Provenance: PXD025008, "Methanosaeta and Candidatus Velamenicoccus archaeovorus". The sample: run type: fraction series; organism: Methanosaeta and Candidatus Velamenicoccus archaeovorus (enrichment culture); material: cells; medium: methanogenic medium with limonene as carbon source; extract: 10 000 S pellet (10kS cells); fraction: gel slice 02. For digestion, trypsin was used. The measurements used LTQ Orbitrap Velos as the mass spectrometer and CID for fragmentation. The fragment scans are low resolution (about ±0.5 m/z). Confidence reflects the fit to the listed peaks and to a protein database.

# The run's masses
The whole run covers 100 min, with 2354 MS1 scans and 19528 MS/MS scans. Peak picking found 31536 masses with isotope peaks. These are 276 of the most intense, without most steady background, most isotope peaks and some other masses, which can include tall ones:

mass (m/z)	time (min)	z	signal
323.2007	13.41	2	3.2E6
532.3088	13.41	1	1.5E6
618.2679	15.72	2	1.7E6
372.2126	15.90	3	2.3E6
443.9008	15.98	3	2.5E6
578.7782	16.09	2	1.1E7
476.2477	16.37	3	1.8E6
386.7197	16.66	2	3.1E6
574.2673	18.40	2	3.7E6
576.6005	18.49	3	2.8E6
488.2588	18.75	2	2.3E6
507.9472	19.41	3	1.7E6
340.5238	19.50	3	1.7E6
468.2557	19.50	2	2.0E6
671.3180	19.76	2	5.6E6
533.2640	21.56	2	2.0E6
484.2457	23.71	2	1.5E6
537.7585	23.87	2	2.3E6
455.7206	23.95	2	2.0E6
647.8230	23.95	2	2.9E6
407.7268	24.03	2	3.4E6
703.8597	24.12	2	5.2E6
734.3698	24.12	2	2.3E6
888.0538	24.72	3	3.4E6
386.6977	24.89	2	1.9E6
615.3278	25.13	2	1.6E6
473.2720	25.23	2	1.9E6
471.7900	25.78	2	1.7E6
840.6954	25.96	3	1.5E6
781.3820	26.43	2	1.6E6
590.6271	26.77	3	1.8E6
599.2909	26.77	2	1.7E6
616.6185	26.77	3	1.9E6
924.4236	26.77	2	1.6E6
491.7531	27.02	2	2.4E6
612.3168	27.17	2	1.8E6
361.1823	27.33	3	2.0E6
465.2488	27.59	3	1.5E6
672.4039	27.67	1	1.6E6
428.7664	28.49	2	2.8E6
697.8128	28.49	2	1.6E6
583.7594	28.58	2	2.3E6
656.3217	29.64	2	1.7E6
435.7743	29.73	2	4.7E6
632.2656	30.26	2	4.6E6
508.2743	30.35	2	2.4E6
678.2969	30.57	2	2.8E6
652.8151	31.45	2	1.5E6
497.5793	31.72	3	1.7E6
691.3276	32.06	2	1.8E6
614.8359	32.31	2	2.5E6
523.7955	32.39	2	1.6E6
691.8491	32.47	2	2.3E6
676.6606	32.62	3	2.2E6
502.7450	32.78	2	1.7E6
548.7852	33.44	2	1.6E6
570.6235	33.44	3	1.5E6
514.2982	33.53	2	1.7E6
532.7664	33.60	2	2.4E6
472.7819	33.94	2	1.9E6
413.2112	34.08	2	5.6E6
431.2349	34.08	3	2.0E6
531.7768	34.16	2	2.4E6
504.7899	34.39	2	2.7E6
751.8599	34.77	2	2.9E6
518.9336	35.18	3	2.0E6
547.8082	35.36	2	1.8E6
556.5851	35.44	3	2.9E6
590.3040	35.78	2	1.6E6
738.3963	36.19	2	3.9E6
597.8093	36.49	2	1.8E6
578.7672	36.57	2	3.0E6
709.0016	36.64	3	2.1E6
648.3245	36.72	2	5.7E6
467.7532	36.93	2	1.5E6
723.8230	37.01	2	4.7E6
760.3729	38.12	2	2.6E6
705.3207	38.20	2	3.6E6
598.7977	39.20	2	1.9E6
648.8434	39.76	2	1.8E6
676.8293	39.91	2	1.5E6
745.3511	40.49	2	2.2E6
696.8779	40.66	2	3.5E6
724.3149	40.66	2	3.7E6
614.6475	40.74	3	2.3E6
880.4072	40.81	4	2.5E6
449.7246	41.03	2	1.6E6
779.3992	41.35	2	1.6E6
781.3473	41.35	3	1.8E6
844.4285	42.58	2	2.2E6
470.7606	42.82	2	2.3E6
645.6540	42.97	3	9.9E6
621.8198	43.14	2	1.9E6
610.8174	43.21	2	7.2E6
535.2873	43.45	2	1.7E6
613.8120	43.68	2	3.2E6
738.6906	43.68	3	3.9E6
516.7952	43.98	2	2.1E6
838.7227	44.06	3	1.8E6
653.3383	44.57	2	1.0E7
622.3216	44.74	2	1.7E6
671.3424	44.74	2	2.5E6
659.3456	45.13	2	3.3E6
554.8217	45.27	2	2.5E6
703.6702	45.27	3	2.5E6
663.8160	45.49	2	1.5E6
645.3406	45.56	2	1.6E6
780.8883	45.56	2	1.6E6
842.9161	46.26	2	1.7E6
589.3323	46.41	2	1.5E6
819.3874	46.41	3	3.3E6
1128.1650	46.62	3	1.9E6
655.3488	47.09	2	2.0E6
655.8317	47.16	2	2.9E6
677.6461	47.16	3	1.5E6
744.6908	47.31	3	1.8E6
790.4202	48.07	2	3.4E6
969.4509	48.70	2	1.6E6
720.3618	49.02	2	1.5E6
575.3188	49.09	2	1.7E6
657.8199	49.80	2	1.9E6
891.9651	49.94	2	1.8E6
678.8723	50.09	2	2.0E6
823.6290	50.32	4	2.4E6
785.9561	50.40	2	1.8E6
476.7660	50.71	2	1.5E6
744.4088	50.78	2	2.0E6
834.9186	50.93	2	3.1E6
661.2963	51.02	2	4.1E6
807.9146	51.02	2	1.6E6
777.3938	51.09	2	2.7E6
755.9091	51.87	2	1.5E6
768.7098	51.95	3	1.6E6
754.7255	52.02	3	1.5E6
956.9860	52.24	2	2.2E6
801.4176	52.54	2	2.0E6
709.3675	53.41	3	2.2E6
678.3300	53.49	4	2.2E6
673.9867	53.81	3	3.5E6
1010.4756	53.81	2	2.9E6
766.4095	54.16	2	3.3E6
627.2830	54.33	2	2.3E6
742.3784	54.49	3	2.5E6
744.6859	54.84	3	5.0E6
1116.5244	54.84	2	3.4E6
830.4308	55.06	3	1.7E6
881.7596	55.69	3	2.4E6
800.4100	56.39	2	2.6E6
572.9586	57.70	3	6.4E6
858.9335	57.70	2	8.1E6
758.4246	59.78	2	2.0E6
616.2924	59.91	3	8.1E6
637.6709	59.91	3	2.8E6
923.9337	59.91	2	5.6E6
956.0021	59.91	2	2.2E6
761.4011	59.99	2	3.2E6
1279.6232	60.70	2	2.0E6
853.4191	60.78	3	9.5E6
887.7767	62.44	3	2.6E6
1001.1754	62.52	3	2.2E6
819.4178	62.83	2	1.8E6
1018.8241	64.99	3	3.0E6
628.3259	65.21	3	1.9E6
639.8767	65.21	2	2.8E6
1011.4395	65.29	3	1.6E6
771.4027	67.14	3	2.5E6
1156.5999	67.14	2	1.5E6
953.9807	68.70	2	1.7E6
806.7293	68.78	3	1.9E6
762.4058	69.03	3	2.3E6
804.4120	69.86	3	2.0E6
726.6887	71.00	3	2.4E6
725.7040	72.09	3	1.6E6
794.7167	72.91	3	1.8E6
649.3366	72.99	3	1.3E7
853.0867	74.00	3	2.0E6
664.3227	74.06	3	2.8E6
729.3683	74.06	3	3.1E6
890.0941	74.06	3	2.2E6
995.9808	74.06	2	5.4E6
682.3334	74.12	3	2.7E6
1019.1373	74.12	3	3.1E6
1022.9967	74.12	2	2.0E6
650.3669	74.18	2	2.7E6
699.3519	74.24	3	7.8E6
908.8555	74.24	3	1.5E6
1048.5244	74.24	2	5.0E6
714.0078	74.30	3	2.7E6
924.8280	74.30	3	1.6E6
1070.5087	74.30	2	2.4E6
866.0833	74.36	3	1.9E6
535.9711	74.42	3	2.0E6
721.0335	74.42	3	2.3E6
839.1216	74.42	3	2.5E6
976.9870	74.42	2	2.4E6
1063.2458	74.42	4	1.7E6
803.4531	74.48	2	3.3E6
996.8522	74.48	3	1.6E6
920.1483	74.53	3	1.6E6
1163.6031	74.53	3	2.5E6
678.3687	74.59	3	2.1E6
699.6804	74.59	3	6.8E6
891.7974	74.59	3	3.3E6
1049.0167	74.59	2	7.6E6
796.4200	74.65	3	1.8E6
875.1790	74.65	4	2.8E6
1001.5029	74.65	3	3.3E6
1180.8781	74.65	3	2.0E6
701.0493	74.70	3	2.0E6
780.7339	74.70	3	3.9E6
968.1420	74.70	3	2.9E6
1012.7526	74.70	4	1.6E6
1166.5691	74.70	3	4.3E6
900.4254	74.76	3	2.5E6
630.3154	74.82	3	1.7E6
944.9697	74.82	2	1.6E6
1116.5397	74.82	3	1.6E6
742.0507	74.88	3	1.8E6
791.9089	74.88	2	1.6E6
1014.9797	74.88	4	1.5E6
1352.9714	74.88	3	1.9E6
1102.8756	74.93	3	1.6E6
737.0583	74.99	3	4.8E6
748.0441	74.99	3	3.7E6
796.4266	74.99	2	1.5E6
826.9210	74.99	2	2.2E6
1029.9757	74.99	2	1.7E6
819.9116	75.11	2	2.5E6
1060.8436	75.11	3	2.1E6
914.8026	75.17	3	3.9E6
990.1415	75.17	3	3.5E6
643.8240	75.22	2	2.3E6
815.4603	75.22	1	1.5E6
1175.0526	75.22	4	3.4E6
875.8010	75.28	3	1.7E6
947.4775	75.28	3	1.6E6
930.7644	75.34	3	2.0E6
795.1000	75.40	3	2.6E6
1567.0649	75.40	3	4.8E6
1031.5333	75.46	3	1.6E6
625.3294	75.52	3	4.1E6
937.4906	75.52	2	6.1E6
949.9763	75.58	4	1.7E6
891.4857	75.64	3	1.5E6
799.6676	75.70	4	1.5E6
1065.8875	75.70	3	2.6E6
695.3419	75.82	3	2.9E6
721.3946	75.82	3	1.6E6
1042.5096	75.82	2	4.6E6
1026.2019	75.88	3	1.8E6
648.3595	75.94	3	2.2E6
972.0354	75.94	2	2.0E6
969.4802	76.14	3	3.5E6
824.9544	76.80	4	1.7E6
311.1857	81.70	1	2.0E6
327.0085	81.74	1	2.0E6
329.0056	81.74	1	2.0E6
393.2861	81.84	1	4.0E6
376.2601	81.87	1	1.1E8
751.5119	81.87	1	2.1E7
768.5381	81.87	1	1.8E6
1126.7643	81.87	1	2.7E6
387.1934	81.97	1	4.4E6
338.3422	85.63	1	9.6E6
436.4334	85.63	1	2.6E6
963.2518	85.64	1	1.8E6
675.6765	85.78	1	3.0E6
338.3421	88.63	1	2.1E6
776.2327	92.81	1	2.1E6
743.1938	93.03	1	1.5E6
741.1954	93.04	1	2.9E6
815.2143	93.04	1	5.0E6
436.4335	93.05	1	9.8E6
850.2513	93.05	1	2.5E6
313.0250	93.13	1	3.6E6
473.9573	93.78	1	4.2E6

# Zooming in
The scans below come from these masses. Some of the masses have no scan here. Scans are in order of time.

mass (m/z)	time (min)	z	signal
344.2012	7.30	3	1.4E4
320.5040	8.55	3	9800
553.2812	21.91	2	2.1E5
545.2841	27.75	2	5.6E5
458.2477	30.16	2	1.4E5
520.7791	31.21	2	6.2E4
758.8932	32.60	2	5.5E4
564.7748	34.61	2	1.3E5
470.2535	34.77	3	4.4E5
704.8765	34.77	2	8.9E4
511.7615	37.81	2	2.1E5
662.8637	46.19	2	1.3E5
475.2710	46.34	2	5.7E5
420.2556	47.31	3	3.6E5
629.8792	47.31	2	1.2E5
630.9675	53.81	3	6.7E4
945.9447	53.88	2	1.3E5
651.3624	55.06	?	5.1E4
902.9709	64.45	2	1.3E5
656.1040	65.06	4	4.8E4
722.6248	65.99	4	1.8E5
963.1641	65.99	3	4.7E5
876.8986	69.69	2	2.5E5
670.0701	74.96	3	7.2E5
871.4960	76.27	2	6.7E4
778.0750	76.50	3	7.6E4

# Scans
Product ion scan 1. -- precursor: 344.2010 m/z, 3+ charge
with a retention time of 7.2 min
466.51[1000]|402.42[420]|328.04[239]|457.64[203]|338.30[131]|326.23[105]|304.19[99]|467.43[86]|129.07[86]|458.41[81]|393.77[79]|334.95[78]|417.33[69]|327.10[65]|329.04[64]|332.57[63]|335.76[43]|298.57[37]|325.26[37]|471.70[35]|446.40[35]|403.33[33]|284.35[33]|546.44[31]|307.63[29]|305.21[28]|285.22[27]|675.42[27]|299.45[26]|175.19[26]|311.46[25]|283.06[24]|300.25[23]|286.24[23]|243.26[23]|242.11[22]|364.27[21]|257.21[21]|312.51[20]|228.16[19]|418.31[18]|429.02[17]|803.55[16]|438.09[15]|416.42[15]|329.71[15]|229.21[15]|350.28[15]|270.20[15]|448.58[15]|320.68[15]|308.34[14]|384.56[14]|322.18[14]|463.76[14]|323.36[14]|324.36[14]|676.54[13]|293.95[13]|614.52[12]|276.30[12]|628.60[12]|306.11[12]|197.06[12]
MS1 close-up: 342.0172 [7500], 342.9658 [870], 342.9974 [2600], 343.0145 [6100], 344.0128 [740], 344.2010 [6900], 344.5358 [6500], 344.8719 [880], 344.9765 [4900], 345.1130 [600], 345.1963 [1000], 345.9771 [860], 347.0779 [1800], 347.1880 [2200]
Peak identities: y_1 +R 175.19, y_2 +E 304.19, y_3 +I 417.33, y_4 +E 546.44, y_5 +E 675.42, y_6^2 +K 402.42, y_7^2 +K 466.51, b_6^2 364.27, y_7-H2O^2 or y_7-NH3^2 457.64, y_3+i 418.31, y_5+i 676.54
Candidate sequences:
1. VKKEEIER - 0.99

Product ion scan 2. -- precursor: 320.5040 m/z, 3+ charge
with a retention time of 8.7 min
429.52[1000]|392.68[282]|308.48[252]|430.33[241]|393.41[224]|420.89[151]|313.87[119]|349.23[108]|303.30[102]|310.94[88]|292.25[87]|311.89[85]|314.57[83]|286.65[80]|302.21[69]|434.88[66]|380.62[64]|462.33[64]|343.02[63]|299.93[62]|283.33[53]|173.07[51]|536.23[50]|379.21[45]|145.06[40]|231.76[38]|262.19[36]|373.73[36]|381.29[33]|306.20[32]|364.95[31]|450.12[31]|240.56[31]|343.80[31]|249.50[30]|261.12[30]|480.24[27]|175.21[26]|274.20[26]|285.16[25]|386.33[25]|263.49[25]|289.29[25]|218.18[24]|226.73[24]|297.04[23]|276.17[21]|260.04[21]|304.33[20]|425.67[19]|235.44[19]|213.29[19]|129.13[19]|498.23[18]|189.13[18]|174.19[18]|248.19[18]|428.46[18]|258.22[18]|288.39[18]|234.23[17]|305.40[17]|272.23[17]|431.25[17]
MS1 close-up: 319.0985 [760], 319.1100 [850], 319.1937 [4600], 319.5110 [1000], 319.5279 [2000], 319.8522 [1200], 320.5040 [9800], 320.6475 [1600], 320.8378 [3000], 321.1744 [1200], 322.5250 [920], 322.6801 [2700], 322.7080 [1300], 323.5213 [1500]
Peak identities: y_2 +AK 218.18, y_3 +M 349.23, y_4 +I 462.33, y_8^2 429.52, y_8-H2O^2 420.89, parent-H2O^3 314.57
Candidate sequences:
1. TSHTAIMAK - 0.90

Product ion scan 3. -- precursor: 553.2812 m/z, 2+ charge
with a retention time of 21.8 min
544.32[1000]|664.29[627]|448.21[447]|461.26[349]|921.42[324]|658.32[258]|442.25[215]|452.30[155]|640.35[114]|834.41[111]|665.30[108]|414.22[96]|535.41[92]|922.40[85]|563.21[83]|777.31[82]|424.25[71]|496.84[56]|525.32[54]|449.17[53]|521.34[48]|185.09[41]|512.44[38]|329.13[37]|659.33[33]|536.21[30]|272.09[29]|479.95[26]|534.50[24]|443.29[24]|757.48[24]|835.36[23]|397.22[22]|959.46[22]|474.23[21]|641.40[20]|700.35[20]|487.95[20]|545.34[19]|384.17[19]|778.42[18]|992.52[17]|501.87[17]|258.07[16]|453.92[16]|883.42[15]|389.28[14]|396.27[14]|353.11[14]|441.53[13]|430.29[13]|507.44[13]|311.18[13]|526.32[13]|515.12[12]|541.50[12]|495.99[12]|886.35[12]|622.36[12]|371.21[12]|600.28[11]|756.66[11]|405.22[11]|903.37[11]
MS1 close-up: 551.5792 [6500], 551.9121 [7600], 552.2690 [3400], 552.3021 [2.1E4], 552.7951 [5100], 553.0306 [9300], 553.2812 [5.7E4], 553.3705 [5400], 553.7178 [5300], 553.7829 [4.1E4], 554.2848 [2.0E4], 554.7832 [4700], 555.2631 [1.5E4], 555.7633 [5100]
Peak identities: y_4 448.21, y_5 +D 563.21, y_6 +T 664.29, y_7 +I 777.31, y_8 +G 834.41, y_9 +S 921.42, y_9^2 461.26, y_10^2 +A 496.84, b_2 +LA 185.09, b_3 +S 272.09, b_4 +G 329.13, b_5 +I 442.25, b_7 +TD 658.32, b_10 +PGM(+15.99) 959.46, y_9-H2O^2 452.30, b_5-H2O 424.25, b_6-H2O 525.32, b_7-H2O 640.35, a_5 414.22, parent-H2O^2 544.32, b_5+i 443.29, y_4+i 449.17, b_6-H2O+i 526.32, b_7-H2O+i 641.40, b_7+i 659.33, y_6+i 665.30, y_7+i 778.42, y_8+i 835.36, y_9+i 922.40
Candidate sequences:
1. LASGITDPGM(+15.99)K - 0.98

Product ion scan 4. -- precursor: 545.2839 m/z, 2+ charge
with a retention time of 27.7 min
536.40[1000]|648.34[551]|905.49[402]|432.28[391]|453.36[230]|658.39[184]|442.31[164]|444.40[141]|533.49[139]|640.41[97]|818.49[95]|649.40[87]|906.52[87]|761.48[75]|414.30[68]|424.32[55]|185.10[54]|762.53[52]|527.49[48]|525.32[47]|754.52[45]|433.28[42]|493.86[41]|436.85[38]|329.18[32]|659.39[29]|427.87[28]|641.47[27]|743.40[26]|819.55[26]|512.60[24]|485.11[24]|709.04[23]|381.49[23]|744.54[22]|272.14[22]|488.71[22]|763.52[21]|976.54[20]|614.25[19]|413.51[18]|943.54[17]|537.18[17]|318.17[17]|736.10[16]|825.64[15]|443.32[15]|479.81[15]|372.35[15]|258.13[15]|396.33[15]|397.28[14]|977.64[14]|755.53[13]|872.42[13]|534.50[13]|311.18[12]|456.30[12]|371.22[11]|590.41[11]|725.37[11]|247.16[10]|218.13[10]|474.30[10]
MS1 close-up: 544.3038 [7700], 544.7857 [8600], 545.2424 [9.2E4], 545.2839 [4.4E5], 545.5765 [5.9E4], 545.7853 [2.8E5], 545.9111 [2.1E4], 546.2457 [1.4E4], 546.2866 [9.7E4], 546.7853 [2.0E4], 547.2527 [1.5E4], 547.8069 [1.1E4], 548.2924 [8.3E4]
Compared with scan 3, this peptide measures about 15.99 Da lighter. The peaks in common include that scan's b_2, b_3, b_4, b_5 and b_7. Moved by the same mass: scan 3's y_4 to 432.28, y_6 to 648.34, y_7 to 761.48, y_8 to 818.49, y_9 to 905.49.
Peak identities: y_4 432.28, y_6 +TD 648.34, y_7 +I 761.48, y_7^2 381.49, y_8 +G 818.49, y_9 +S 905.49, y_9^2 453.36, y_10^2 +A 488.71, b_2 +LA 185.10, b_3 +S 272.14, b_4 +G 329.18, b_5 +I 442.31, b_7 +TD 658.39, y_7-H2O 743.40, y_9-H2O^2 444.40, b_5-H2O 424.32, b_6-H2O 525.32, b_7-H2O 640.41, parent-H2O^2 536.40, y_4+i 433.28, b_5+i 443.32, b_7-H2O+i 641.47, y_6+i 649.40, b_7+i 659.39, y_8+i 819.55, y_9+i 906.52
Candidate sequences:
1. LASGITDPGMK - 0.99

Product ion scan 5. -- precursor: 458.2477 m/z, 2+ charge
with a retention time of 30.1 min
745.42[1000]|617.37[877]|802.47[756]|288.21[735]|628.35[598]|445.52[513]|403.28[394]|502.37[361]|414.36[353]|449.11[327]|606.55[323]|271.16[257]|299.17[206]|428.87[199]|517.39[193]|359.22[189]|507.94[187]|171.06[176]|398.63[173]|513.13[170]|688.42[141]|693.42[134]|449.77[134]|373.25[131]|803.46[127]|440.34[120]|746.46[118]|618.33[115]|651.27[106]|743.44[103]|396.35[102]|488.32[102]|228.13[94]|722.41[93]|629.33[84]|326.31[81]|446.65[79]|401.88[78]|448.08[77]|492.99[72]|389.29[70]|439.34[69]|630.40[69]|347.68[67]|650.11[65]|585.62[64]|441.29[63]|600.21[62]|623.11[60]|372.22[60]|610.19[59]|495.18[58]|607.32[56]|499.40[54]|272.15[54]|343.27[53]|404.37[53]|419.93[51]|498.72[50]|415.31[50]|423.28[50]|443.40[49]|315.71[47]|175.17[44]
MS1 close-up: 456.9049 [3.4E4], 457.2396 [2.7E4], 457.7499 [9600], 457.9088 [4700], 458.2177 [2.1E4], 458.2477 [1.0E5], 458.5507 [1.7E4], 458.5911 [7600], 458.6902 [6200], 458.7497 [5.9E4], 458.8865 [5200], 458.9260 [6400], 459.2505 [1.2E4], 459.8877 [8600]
Peak identities: y_1 +R 175.17, y_2 +L 288.21, y_3 +D 403.28, y_4 +V 502.37, y_5 +D 617.37, y_6 +A 688.42, y_7 +G 745.42, y_7^2 373.25, y_8 +G 802.47, y_8^2 401.88, b_2 +LG 171.06, b_3 +G 228.13, b_4 +A 299.17, b_5 +D 414.36, b_7 +VD 628.35, y_2-NH3 or a_4 271.16, parent-H2O^2 449.11, y_3+i 404.37, b_5+i 415.31, y_5+i 618.33, b_7+i 629.33, y_7+i 746.46, y_8+i 803.46
Candidate sequences:
1. LGGADVDLR - 0.99

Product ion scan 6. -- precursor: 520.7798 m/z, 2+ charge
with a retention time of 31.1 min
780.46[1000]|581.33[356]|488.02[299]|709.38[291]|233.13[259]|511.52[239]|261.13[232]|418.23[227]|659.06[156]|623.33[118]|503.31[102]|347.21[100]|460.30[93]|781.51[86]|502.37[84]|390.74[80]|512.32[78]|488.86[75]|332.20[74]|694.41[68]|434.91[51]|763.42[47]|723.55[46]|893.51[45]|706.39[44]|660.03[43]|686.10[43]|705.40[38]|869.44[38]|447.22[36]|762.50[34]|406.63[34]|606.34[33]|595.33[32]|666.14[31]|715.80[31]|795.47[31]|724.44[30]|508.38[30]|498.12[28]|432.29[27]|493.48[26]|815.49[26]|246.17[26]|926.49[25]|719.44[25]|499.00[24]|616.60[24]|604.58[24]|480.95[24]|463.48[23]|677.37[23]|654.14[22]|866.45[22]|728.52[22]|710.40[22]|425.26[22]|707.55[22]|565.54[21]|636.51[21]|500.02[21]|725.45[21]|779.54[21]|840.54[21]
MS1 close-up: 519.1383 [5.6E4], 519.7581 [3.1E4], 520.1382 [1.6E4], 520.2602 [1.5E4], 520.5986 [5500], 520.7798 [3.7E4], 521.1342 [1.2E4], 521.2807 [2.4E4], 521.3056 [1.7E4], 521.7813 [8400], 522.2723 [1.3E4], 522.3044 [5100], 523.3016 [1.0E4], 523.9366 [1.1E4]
Peak identities: y_2 +AR 246.17, y_3 +T 347.21, y_4 +A 418.23, y_5 +Y 581.33, y_6 +Q 709.38, y_7 +A 780.46, y_7^2 390.74, y_8 +L 893.51, b_2 +FL 261.13, b_3 +A 332.20, b_4 +Q 460.30, b_5 +Y 623.33, b_6 +A 694.41, b_7 +T 795.47, b_8 +A 866.45, y_7-H2O 762.50, y_7-NH3 763.42, b_5-NH3 606.34, b_6-NH3 677.37, a_2 233.13, a_4 432.29, a_5 595.33, y_6+i 710.40, y_7+i 781.51
Candidate sequences:
1. FLAQYATAR - 0.99

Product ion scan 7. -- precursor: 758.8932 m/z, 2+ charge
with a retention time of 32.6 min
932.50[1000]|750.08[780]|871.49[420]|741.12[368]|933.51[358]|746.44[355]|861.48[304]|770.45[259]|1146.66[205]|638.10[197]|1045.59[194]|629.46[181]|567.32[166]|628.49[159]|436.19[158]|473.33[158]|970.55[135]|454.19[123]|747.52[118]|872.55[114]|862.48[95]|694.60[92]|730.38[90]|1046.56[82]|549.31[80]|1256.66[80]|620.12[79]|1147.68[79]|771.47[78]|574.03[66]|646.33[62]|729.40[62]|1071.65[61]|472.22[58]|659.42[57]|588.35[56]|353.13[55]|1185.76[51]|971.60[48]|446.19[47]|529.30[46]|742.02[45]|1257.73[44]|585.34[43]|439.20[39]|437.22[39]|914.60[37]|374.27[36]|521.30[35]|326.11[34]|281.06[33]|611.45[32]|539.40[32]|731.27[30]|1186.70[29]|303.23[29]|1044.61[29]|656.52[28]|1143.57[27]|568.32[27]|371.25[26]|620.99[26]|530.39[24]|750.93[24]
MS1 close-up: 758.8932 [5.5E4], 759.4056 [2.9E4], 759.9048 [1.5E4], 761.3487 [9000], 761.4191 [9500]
Peak identities: y_4 374.27, y_8 770.45, y_9 +T 871.49, y_9^2 436.19, y_10 +V 970.55, y_11 +T 1071.65, y_12 +N 1185.76, y_13 +A 1256.66, b_4 446.19, b_6 +TV 646.33, b_11 1143.57, y_5-NH3 472.22, b_5-H2O 529.30, b_6-H2O 628.49, b_6-NH3 629.46, b_7-H2O 729.40, b_7-NH3 730.38, parent-H2O^2 750.08, b_7-NH3+i 731.27, y_8+i 771.47, y_9+i 872.55, y_10+i 971.60, y_12+i 1186.70, y_13+i 1257.73
Candidate sequences:
1. PYANTVTPIADGAAR - 0.99

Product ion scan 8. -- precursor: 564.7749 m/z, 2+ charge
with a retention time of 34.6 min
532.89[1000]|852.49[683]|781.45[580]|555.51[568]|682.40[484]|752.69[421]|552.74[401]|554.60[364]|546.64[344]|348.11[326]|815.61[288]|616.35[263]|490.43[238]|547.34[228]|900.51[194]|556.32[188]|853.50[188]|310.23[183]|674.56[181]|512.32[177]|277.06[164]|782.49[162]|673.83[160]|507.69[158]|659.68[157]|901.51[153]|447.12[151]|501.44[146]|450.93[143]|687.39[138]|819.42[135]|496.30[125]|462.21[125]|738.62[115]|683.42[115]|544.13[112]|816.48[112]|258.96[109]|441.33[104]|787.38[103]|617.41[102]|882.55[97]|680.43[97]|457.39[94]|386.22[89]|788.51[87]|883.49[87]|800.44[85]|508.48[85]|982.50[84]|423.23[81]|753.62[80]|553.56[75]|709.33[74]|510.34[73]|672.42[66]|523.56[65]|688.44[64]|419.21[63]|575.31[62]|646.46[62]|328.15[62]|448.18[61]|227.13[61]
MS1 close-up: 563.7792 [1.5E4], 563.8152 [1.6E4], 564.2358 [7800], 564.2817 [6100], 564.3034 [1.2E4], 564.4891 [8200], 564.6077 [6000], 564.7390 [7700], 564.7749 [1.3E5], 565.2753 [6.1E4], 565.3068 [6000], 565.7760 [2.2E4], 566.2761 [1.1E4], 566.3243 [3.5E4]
Peak identities: y_2 +YK 310.23, y_3 +L 423.23, y_5 +QM 682.40, y_6 +V 781.45, y_7 +A 852.49, b_2 +M(+15.99)E 277.06, b_3 +A 348.11, b_4 +V 447.12, b_5 +Q 575.31, b_7 +ML 819.42, b_8 +Y 982.50, a_4 419.21, parent-H2O^2 555.51, b_4+i 448.18, y_5+i 683.42, y_6+i 782.49, y_7+i 853.50
Candidate sequences:
1. M(+15.99)EAVQMLYK - 0.99

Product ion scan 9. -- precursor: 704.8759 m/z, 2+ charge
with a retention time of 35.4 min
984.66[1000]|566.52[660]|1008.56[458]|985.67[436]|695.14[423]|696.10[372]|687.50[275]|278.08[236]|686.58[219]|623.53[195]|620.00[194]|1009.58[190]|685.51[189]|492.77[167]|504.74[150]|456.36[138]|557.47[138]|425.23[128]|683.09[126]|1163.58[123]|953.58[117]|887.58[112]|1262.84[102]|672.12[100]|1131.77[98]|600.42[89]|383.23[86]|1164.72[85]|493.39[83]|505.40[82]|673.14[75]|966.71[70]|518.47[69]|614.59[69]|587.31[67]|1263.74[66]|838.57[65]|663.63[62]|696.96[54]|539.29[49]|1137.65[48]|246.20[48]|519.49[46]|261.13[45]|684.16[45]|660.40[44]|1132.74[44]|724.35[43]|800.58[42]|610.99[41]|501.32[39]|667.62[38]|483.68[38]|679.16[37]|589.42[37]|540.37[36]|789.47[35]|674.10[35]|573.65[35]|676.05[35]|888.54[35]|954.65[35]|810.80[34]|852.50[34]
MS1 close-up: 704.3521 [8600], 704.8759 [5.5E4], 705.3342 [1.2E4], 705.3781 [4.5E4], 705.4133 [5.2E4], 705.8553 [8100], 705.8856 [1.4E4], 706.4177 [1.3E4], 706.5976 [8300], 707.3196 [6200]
Peak identities: y_2 +VK 246.20, y_4 +PI 456.36, y_5 +T 557.47, y_6 +K 685.51, y_7 +D 800.58, y_8 +S 887.58, y_9 +P 984.66, y_9^2 492.77, y_10 +F 1131.77, y_10^2 566.52, y_11^2 +N 623.53, b_2 +YN 278.08, b_3 +F 425.23, b_6 +PSD 724.35, b_7 +K 852.50, b_8 +T 953.58, b_10 +PI 1163.58, b_11 +V 1262.84, y_6-H2O 667.62, y_9-H2O 966.71, b_2-NH3 261.13, b_4-NH3 505.40, y_8+i 888.54, b_8+i 954.65, y_9+i 985.67, y_10+i 1132.74, b_10+i 1164.72, b_11+i 1263.74
Candidate sequences:
1. YNFPSDKTPIVK - 0.99

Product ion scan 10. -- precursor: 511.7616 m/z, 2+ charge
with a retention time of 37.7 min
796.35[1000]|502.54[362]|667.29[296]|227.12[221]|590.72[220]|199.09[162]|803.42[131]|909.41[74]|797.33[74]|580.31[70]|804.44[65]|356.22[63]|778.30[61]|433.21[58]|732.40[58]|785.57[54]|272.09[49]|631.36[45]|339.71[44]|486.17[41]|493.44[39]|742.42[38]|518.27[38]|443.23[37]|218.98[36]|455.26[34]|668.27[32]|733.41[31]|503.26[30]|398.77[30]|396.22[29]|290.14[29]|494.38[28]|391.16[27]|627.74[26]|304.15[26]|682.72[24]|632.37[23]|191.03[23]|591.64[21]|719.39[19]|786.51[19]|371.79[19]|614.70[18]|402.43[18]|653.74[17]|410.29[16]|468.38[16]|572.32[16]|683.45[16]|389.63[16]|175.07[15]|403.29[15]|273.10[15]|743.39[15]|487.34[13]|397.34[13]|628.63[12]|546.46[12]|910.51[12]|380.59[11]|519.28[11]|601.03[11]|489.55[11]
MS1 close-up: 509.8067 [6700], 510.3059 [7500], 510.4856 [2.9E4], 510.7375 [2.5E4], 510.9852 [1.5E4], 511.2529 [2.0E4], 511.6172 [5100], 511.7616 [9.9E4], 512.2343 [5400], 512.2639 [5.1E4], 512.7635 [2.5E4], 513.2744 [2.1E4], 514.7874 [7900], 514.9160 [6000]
Peak identities: y_2 +ER 304.15, y_3 +E 433.21, y_4 +F 580.31, y_5 +S 667.29, y_6 +E 796.35, y_6^2 398.77, y_7 +L 909.41, y_7^2 455.26, b_2 +IL 227.12, b_3 +E 356.22, b_4 +S 443.23, y_6-H2O 778.30, a_2 199.09, parent-H2O^2 502.54, y_5+i 668.27, y_6+i 797.33, y_7+i 910.51
Candidate sequences:
1. ILESFEER - 0.99

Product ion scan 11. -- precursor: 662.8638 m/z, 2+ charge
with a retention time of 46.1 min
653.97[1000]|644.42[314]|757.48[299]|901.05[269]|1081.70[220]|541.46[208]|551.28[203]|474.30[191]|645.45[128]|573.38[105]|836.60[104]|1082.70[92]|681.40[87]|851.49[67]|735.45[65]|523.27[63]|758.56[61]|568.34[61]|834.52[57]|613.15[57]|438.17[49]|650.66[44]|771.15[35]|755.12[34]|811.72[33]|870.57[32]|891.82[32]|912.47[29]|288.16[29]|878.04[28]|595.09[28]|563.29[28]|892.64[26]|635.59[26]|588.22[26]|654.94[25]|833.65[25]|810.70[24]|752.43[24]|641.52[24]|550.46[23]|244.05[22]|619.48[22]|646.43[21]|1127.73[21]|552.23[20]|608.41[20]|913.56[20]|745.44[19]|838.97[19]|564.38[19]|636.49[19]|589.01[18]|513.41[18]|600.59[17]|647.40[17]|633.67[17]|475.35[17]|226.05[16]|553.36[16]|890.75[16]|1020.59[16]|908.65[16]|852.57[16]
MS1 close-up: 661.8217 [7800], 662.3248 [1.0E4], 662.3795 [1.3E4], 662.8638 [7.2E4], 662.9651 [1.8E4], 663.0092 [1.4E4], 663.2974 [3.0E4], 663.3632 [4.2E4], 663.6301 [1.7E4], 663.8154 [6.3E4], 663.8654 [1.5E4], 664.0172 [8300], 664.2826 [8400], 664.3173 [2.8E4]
Peak identities: y_2 +IR 288.16, y_4 +GE 474.30, y_5 +V 573.38, y_6 +A 644.42, y_7 +I 757.48, y_8 +I 870.57, y_10 +PN 1081.70, y_10^2 541.46, b_2 +QD 244.05, b_5 +PNI 568.34, b_6 +I 681.40, b_7 +A 752.43, b_8 +V 851.49, b_4-NH3 438.17, b_5-NH3 551.28, b_7-NH3 735.45, b_8-NH3 834.52, parent-H2O^2 653.97, y_4+i 475.35, b_5-NH3+i 552.23, y_6+i 645.45, y_7+i 758.56, y_10+i 1082.70
Candidate sequences:
1. QDPNIIAVGEIR - 0.99

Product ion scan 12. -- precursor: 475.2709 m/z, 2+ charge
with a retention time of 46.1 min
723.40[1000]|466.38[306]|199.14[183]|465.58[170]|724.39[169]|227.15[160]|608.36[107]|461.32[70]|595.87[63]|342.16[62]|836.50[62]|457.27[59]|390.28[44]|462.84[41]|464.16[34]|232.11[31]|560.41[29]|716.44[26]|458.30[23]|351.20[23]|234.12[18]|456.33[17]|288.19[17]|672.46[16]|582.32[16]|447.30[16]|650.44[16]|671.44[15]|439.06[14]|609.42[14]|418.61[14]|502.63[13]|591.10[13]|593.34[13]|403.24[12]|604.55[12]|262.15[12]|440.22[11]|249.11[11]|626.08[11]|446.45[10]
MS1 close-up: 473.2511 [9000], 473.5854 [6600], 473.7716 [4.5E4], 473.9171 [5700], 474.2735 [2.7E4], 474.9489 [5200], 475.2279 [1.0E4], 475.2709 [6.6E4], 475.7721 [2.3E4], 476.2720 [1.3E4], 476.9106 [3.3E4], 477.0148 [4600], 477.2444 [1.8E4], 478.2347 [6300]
Peak identities: y_4 390.28, y_6 +FA 608.36, y_7 +D 723.40, y_8 +L 836.50, b_2 +LL 227.15, b_3 +D 342.16, b_5 +FA 560.41, b_7 +GV 716.44, a_2 199.14, parent-H2O^2 466.38, y_6+i 609.42, y_7+i 724.39
Candidate sequences:
1. LLDFAGVSK - 0.99

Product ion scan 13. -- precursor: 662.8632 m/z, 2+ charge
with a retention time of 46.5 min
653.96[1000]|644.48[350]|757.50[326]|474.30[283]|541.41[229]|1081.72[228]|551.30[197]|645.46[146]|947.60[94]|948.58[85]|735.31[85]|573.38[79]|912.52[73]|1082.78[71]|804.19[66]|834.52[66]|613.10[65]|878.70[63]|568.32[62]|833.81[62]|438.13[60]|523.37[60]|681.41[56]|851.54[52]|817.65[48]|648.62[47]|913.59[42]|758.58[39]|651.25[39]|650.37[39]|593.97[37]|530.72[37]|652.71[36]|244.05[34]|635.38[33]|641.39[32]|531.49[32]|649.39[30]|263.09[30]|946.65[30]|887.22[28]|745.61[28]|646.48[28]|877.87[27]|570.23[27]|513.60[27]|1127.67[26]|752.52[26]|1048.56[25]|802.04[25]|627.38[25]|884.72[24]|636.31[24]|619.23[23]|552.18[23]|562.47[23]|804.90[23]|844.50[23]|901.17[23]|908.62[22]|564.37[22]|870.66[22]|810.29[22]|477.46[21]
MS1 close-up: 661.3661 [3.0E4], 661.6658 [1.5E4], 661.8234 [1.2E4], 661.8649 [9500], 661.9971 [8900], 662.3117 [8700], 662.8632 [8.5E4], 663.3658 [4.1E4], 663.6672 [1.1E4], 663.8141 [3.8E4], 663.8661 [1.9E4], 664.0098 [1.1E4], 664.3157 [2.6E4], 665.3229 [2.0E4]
The same precursor as scan 11 and at about the same time. The peaks in common include that scan's b_8, y_4, y_5, y_6, y_7, y_8, y_10 and y_10^2.
Peak identities: y_4 474.30, y_5 +V 573.38, y_6 +A 644.48, y_7 +I 757.50, y_8 +I 870.66, y_10 +PN 1081.72, y_10^2 541.41, b_2 +QD 244.05, b_5 +PNI 568.32, b_6 +I 681.41, b_7 +A 752.52, b_8 +V 851.54, b_9 +G 908.62, y_6-NH3 627.38, b_4-NH3 438.13, b_5-NH3 551.30, b_7-NH3 735.31, b_8-NH3 834.52, parent-H2O^2 653.96, b_5-NH3+i 552.18, y_6+i 645.46, y_7+i 758.58, y_10+i 1082.78
Candidate sequences:
1. QDPNIIAVGEIR - 0.99

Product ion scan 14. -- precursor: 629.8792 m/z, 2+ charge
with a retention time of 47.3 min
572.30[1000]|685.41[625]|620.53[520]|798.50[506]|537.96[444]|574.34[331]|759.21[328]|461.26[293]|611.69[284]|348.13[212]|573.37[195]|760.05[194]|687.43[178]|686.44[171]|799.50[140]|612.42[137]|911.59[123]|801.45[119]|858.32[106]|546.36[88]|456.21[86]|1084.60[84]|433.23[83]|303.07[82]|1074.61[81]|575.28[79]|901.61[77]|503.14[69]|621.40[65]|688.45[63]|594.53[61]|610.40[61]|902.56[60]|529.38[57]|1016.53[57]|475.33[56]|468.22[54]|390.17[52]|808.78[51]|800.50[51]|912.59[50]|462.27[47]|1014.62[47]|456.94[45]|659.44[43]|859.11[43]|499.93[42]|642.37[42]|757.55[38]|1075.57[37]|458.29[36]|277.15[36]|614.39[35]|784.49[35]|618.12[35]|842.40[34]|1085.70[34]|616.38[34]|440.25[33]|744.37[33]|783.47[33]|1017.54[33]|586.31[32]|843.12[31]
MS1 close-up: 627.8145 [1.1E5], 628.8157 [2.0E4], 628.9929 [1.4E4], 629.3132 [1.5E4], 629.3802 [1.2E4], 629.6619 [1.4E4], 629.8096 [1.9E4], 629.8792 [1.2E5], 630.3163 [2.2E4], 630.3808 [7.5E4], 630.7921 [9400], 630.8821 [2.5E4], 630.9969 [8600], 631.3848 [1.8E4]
Peak identities: y_4 475.33, y_5 +P 572.30, y_6 +L 685.41, y_7 +I 798.50, y_8 +L 911.59, y_8^2 456.21, y_9 +Y 1074.61, y_9^2 537.96, b_3 +ALY 348.13, b_4 +L 461.26, b_5 +I 574.34, b_6 +L 687.43, b_7 +P 784.49, b_10 +GKD 1084.60, y_4-NH3 458.29, a_4 433.23, a_5 546.36, a_6 659.44, parent-H2O^2 620.53, b_4+i 462.27, y_5+i 573.37, b_5+i 575.28, y_6+i 686.44, b_6+i 688.45, y_7+i 799.50, y_8+i 912.59, y_9+i 1075.57, b_10+i 1085.70
Candidate sequences:
1. ALYLILPGKDR - 0.99

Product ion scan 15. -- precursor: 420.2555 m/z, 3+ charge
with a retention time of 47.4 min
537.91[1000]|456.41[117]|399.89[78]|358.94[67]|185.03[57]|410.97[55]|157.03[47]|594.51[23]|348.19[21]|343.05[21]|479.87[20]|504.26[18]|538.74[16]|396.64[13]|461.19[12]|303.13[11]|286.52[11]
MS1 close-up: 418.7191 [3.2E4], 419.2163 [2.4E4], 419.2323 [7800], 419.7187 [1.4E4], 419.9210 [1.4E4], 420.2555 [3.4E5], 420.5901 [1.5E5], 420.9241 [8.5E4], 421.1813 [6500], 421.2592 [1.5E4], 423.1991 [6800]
The same neutral mass as scan 14, in a different charge state and at about the same time. Recurring here: that scan's b_3, y_8^2 and y_9^2.
Peak identities: y_6^2 343.05, y_7^2 +I 399.89, y_8^2 +L 456.41, y_9^2 +Y 537.91, y_9^3 358.94, y_10^2 +L 594.51, b_2 +AL 185.03, b_3 +Y 348.19
Candidate sequences:
1. ALYLILPGKDR - 0.99

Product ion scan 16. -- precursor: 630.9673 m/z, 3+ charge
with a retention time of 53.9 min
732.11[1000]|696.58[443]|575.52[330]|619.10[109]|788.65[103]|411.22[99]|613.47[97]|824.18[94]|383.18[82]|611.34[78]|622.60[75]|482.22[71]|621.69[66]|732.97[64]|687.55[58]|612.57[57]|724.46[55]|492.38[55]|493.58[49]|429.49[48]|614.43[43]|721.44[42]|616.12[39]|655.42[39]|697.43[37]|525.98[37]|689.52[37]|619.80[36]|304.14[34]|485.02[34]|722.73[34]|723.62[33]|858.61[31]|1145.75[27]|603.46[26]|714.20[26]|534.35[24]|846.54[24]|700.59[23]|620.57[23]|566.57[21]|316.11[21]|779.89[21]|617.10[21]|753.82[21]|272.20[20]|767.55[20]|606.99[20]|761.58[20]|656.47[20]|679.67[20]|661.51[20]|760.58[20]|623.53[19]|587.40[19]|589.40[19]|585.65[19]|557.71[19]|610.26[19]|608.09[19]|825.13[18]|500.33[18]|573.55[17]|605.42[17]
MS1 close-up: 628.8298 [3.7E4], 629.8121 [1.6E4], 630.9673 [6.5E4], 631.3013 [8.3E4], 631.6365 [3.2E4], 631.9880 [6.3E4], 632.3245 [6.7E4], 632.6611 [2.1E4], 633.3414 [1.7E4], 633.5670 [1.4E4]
Peak identities: y_2 +PR 272.20, y_4 +GY 492.38, y_6 +TQ 721.44, y_7 +H 858.61, y_9^2 +YQ 575.52, y_11^2 +EI 696.58, y_12^2 +A 732.11, y_13^2 +I 788.65, y_14^2 +A 824.18, b_3 +EDA 316.11, b_4 +I 429.49, b_5 +A 500.33, b_12^2 700.59, b_4-H2O 411.22, b_6-H2O 611.34, b_7-H2O 724.46
Candidate sequences:
1. EDAIAEIYQHTQGYPR - 0.90

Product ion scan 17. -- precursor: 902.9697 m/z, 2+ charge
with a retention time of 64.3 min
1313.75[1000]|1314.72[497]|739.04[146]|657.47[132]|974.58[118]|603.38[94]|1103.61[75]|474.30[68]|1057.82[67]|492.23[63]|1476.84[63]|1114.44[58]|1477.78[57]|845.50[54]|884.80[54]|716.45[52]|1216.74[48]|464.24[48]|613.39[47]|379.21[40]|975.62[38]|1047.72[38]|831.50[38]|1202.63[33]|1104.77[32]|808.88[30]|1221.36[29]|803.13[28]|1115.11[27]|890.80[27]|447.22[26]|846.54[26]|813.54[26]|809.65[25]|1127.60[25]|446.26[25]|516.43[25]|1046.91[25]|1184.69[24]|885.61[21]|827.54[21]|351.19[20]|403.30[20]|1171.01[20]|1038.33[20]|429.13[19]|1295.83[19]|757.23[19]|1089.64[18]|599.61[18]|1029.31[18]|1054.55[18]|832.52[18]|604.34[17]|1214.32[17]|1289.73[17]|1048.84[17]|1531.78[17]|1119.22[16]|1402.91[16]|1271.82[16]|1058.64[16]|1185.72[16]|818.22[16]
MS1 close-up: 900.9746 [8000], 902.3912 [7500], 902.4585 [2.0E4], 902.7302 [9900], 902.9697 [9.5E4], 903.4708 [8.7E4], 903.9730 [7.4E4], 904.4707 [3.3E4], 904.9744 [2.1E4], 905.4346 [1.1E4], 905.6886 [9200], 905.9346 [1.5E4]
Peak identities: y_3 +EVR 403.30, y_4 +L 516.43, y_5 +S 603.38, y_6 +L 716.45, y_7 +E 845.50, y_8 +E 974.58, y_9 +E 1103.61, y_10 +L 1216.74, y_11 +P 1313.75, y_11^2 657.47, y_12 +Y 1476.84, y_12^2 739.04, b_5 492.23, b_8 +PLE 831.50, b_11 +EEL 1202.63, b_14 +SLE 1531.78, y_7-H2O 827.54, b_5-H2O 474.30, b_8-H2O 813.54, b_11-H2O 1184.69, a_5 464.24, y_5+i 604.34, b_8+i 832.52, y_8+i 975.62, y_9+i 1104.77, b_11-H2O+i 1185.72, y_11+i 1314.72, y_12+i 1477.78
Candidate sequences:
1. IGSAYPLEEELSLEVR - 0.99

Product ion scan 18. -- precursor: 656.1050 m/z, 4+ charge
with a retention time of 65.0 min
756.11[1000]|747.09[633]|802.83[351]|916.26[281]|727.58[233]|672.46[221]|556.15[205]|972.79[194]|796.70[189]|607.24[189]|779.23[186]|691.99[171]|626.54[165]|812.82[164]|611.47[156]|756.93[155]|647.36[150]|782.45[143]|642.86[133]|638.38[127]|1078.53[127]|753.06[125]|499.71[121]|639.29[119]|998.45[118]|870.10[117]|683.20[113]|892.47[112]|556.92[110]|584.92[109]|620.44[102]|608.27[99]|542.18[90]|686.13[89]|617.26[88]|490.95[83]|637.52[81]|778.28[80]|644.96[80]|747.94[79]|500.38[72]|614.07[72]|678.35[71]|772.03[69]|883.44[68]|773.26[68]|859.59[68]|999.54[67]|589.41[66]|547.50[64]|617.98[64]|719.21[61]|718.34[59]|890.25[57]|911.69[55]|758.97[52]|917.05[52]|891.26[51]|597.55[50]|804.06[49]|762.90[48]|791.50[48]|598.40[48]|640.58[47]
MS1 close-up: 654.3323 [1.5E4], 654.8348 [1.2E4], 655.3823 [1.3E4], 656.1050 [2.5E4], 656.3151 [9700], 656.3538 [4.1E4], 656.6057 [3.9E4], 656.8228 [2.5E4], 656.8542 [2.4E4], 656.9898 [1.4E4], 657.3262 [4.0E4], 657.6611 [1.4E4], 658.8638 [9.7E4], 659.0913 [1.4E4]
Peak identities: y_7 607.24, y_8 +A 678.35, y_9 +I 791.50, y_13^2 626.54, y_14^2 +M 691.99, y_15^2 +A 727.58, y_16^2 +G 756.11, y_17^2 +L 812.82, y_18^2 +D 870.10, b_8 782.45, b_9 +T 883.44, b_10 +D 998.45, b_10^2 499.71, b_12^2 +LG 584.92, b_13^2 +A 620.44, b_14^2 +M 686.13, b_16^2 +PH 802.83, b_17^2 +L 859.59, b_18^2 +L 916.26, b_19^2 +I 972.79, y_16-H2O^2 747.09, y_17^3 or a_6 542.18, y_7+i 608.27
Candidate sequences:
1. DTAGKPIVTDLGAMPHLLIAGTTGSGK - 0.99

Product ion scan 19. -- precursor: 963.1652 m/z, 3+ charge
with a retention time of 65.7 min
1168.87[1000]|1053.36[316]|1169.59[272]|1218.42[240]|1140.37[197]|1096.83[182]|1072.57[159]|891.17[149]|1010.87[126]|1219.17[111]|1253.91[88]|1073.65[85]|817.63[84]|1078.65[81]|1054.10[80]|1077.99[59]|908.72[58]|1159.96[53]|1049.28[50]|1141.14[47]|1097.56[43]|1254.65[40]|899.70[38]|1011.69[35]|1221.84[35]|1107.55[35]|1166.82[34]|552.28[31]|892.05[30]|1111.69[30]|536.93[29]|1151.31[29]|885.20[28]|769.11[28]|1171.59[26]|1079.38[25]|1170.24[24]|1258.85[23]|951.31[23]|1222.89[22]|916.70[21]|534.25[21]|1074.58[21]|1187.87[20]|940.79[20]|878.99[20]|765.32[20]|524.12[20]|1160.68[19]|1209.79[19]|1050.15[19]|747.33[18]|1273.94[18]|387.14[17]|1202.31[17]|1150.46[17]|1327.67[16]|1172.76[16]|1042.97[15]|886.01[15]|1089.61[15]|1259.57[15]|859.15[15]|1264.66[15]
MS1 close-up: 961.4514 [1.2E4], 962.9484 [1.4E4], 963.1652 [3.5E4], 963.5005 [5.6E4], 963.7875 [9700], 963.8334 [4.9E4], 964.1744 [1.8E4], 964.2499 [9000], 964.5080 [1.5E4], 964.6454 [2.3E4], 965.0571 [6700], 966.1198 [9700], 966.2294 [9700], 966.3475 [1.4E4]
Peak identities: y_10 1072.57, y_10^2 536.93, y_11 +V 1171.59, y_14^2 +HEV 769.11, y_15^2 +P 817.63, y_16^2 +F 891.17, y_17^2 +V 940.79, y_19^2 +PQ 1053.36, y_20^2 +S 1096.83, y_21^2 +S 1140.37, y_22^2 +G 1168.87, y_23^2 +V 1218.42, y_24^2 +A 1253.91, b_5 552.28, b_11 1107.55, b_12 +F 1254.65, b_24^2 1258.85, b_5-H2O 534.25, y_10+i 1073.65, y_11+i 1172.76
Candidate sequences:
1. FSFAVGSSPQVFPHEVVPSFGAQIPQK - 0.99

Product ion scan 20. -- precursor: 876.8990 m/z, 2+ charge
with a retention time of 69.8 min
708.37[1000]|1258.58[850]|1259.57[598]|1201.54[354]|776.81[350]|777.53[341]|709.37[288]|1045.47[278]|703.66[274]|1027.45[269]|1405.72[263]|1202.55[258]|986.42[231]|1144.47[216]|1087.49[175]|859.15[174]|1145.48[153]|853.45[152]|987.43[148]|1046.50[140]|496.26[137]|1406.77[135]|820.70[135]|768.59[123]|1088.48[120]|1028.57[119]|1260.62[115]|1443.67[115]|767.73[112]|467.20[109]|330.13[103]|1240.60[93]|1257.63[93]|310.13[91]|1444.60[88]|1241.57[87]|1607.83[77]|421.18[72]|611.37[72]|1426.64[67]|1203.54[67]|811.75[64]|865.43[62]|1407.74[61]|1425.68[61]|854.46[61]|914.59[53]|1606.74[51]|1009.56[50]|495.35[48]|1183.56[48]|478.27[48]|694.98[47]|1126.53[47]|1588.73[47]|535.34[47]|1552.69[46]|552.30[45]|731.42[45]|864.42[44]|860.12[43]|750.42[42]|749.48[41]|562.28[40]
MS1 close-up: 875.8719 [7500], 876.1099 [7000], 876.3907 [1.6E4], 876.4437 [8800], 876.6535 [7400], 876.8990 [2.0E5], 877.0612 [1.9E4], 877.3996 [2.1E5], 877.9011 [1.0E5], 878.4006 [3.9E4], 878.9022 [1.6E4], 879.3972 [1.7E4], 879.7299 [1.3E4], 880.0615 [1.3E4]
Peak identities: y_2 +YK 310.13, y_3 +W 496.26, y_4 +D 611.37, y_5 +P 708.37, y_7 +DY 986.42, y_8 +T 1087.49, y_9 +G 1144.47, y_10 +G 1201.54, y_11 +G 1258.58, y_12 +F 1405.72, y_12^2 703.66, y_13 +F 1552.69, y_13^2 776.81, y_14^2 +S 820.70, b_4 495.35, b_5 +G 552.30, b_10 1045.47, b_12 +PD 1257.63, b_13 +W 1443.67, b_14 +Y 1606.74, y_6-H2O 853.45, y_9-H2O 1126.53, y_10-H2O 1183.56, b_3-H2O 330.13, b_8-H2O 749.48, b_9-H2O 864.42, b_9-NH3 865.43, b_10-H2O 1027.45, b_13-H2O 1425.68, b_13-NH3 1426.64, b_14-H2O 1588.73, a_4 467.20, y_5+i 709.37, y_7+i 987.43, b_10-H2O+i 1028.57, b_10+i 1046.50, y_8+i 1088.48, y_9+i 1145.48, y_10+i 1202.55, y_11+i 1259.57, y_12+i 1406.77, b_13+i 1444.60
Candidate sequences:
1. ISFFGGGTDYPDWYK - 0.99

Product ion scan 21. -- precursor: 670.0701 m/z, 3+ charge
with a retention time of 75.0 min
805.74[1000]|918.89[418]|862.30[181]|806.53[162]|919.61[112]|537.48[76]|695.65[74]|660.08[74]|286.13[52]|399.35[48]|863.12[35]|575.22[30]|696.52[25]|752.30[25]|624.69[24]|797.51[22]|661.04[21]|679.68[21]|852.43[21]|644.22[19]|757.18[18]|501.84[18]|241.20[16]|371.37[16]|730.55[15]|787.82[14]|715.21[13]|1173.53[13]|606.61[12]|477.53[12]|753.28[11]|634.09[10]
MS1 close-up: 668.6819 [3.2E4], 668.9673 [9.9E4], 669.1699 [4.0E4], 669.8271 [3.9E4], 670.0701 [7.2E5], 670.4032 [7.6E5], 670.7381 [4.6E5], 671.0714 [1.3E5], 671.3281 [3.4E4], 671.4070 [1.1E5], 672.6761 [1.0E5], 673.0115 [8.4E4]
Peak identities: y_7 797.51, y_14^2 805.74, y_14^3 537.48, y_15^2 +L 862.30, y_15^3 575.22, y_16^2 +L 918.89, b_3 +TAL 286.13
Candidate sequences:
1. TALLPFVELARPIELIGR - 0.90

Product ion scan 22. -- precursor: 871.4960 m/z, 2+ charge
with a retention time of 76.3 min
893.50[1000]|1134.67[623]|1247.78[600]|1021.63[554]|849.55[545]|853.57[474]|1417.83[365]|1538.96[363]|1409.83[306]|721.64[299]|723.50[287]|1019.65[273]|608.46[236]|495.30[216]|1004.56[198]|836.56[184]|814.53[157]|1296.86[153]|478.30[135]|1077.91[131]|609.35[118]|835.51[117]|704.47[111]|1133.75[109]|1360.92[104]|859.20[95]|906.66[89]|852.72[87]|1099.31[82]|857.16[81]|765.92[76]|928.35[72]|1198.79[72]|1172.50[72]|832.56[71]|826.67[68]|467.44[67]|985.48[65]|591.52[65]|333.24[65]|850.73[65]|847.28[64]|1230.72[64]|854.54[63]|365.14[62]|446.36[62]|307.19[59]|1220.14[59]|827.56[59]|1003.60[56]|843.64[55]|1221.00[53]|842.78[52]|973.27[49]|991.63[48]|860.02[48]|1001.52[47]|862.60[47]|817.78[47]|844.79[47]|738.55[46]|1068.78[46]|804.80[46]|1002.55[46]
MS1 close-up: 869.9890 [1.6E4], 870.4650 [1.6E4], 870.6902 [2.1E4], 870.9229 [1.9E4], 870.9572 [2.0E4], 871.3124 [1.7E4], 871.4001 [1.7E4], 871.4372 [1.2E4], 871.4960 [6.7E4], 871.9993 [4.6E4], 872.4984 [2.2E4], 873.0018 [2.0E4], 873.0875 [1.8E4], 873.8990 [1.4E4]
Peak identities: y_3 +EGK 333.24, y_4 +L 446.36, y_5 +Y 609.35, y_6 +N 723.50, y_7 +I 836.56, y_8 +G 893.50, y_9 +Q 1021.63, y_10 +L 1134.67, y_11 +I 1247.78, y_12 +I 1360.92, y_13 +G 1417.83, y_15^2 +PL 814.53, b_5 495.30, b_6 +I 608.46, b_7 +L 721.64, b_8 +Q 849.55, b_9 +G 906.66, b_10 +I 1019.65, b_11 +N 1133.75, b_12 +Y 1296.86, b_13 +L 1409.83, b_14 +E 1538.96, y_9-H2O 1003.60, y_9-NH3 1004.56, y_11-NH3 1230.72, b_3-H2O 307.19, b_4-NH3 365.14, b_5-NH3 478.30, b_6-NH3 591.52, b_7-NH3 704.47, b_8-NH3 832.56, a_5 467.44, a_10 991.63, parent-H2O^2 862.60, b_8+i 850.73
Candidate sequences:
1. NPLGIILQGINYLEGK - 0.99

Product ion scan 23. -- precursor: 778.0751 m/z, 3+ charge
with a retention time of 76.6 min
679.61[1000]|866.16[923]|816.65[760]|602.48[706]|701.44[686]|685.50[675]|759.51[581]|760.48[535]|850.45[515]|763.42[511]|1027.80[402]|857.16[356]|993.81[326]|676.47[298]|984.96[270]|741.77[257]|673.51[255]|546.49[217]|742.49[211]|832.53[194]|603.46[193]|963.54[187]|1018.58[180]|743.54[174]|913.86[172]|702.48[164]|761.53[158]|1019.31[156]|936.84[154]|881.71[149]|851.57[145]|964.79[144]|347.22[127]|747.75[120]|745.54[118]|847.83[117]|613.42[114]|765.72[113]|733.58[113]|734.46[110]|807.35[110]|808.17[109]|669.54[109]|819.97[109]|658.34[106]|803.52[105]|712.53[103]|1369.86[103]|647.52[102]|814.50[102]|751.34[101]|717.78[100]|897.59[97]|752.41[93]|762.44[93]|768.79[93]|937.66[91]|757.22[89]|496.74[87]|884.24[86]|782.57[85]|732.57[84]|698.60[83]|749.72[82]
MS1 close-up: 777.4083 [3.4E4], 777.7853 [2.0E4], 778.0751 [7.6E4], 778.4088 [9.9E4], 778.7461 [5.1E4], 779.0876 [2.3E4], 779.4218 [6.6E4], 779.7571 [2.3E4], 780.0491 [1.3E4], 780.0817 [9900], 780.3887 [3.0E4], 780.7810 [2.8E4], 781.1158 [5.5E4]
Peak identities: y_3 +DGR 347.22, y_6 +DTL 676.47, y_7 +S 763.42, y_8 +S 850.45, y_9 +L 963.54, y_15^2 816.65, y_16^2 +V 866.16, y_19^2 +PLI 1027.80, b_5 602.48, b_6 +V 701.44, b_8 +PV 897.59, b_12 1369.86, b_12^2 685.50, b_18^2 993.81, y_6-H2O 658.34, y_16-H2O^2 857.16, b_15-H2O^2 819.97, b_5+i 603.46, b_6+i 702.48, y_8+i 851.57
Candidate sequences:
1. YDPLIVPVMELVLSSDTLDGR - 0.90

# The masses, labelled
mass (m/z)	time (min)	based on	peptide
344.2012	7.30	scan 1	VKKEEIER
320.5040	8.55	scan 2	TSHTAIMAK
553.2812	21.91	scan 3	LASGITDPGM(+15.99)K
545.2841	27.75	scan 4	LASGITDPGMK
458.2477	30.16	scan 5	LGGADVDLR
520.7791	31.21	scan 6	FLAQYATAR
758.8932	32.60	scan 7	PYANTVTPIADGAAR
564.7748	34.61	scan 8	M(+15.99)EAVQMLYK
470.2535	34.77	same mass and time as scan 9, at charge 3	YNFPSDKTPIVK
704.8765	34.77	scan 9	YNFPSDKTPIVK
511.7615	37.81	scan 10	ILESFEER
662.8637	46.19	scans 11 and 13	QDPNIIAVGEIR
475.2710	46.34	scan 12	LLDFAGVSK
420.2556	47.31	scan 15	ALYLILPGKDR
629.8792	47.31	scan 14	ALYLILPGKDR
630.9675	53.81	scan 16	EDAIAEIYQHTQGYPR
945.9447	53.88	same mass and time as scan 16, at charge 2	EDAIAEIYQHTQGYPR
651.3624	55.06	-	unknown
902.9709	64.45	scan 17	IGSAYPLEEELSLEVR
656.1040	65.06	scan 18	DTAGKPIVTDLGAMPHLLIAGTTGSGK
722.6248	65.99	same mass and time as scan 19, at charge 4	FSFAVGSSPQVFPHEVVPSFGAQIPQK
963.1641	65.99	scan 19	FSFAVGSSPQVFPHEVVPSFGAQIPQK
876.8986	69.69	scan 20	ISFFGGGTDYPDWYK
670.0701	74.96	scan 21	TALLPFVELARPIELIGR
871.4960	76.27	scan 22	NPLGIILQGINYLEGK
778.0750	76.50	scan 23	YDPLIVPVMELVLSSDTLDGR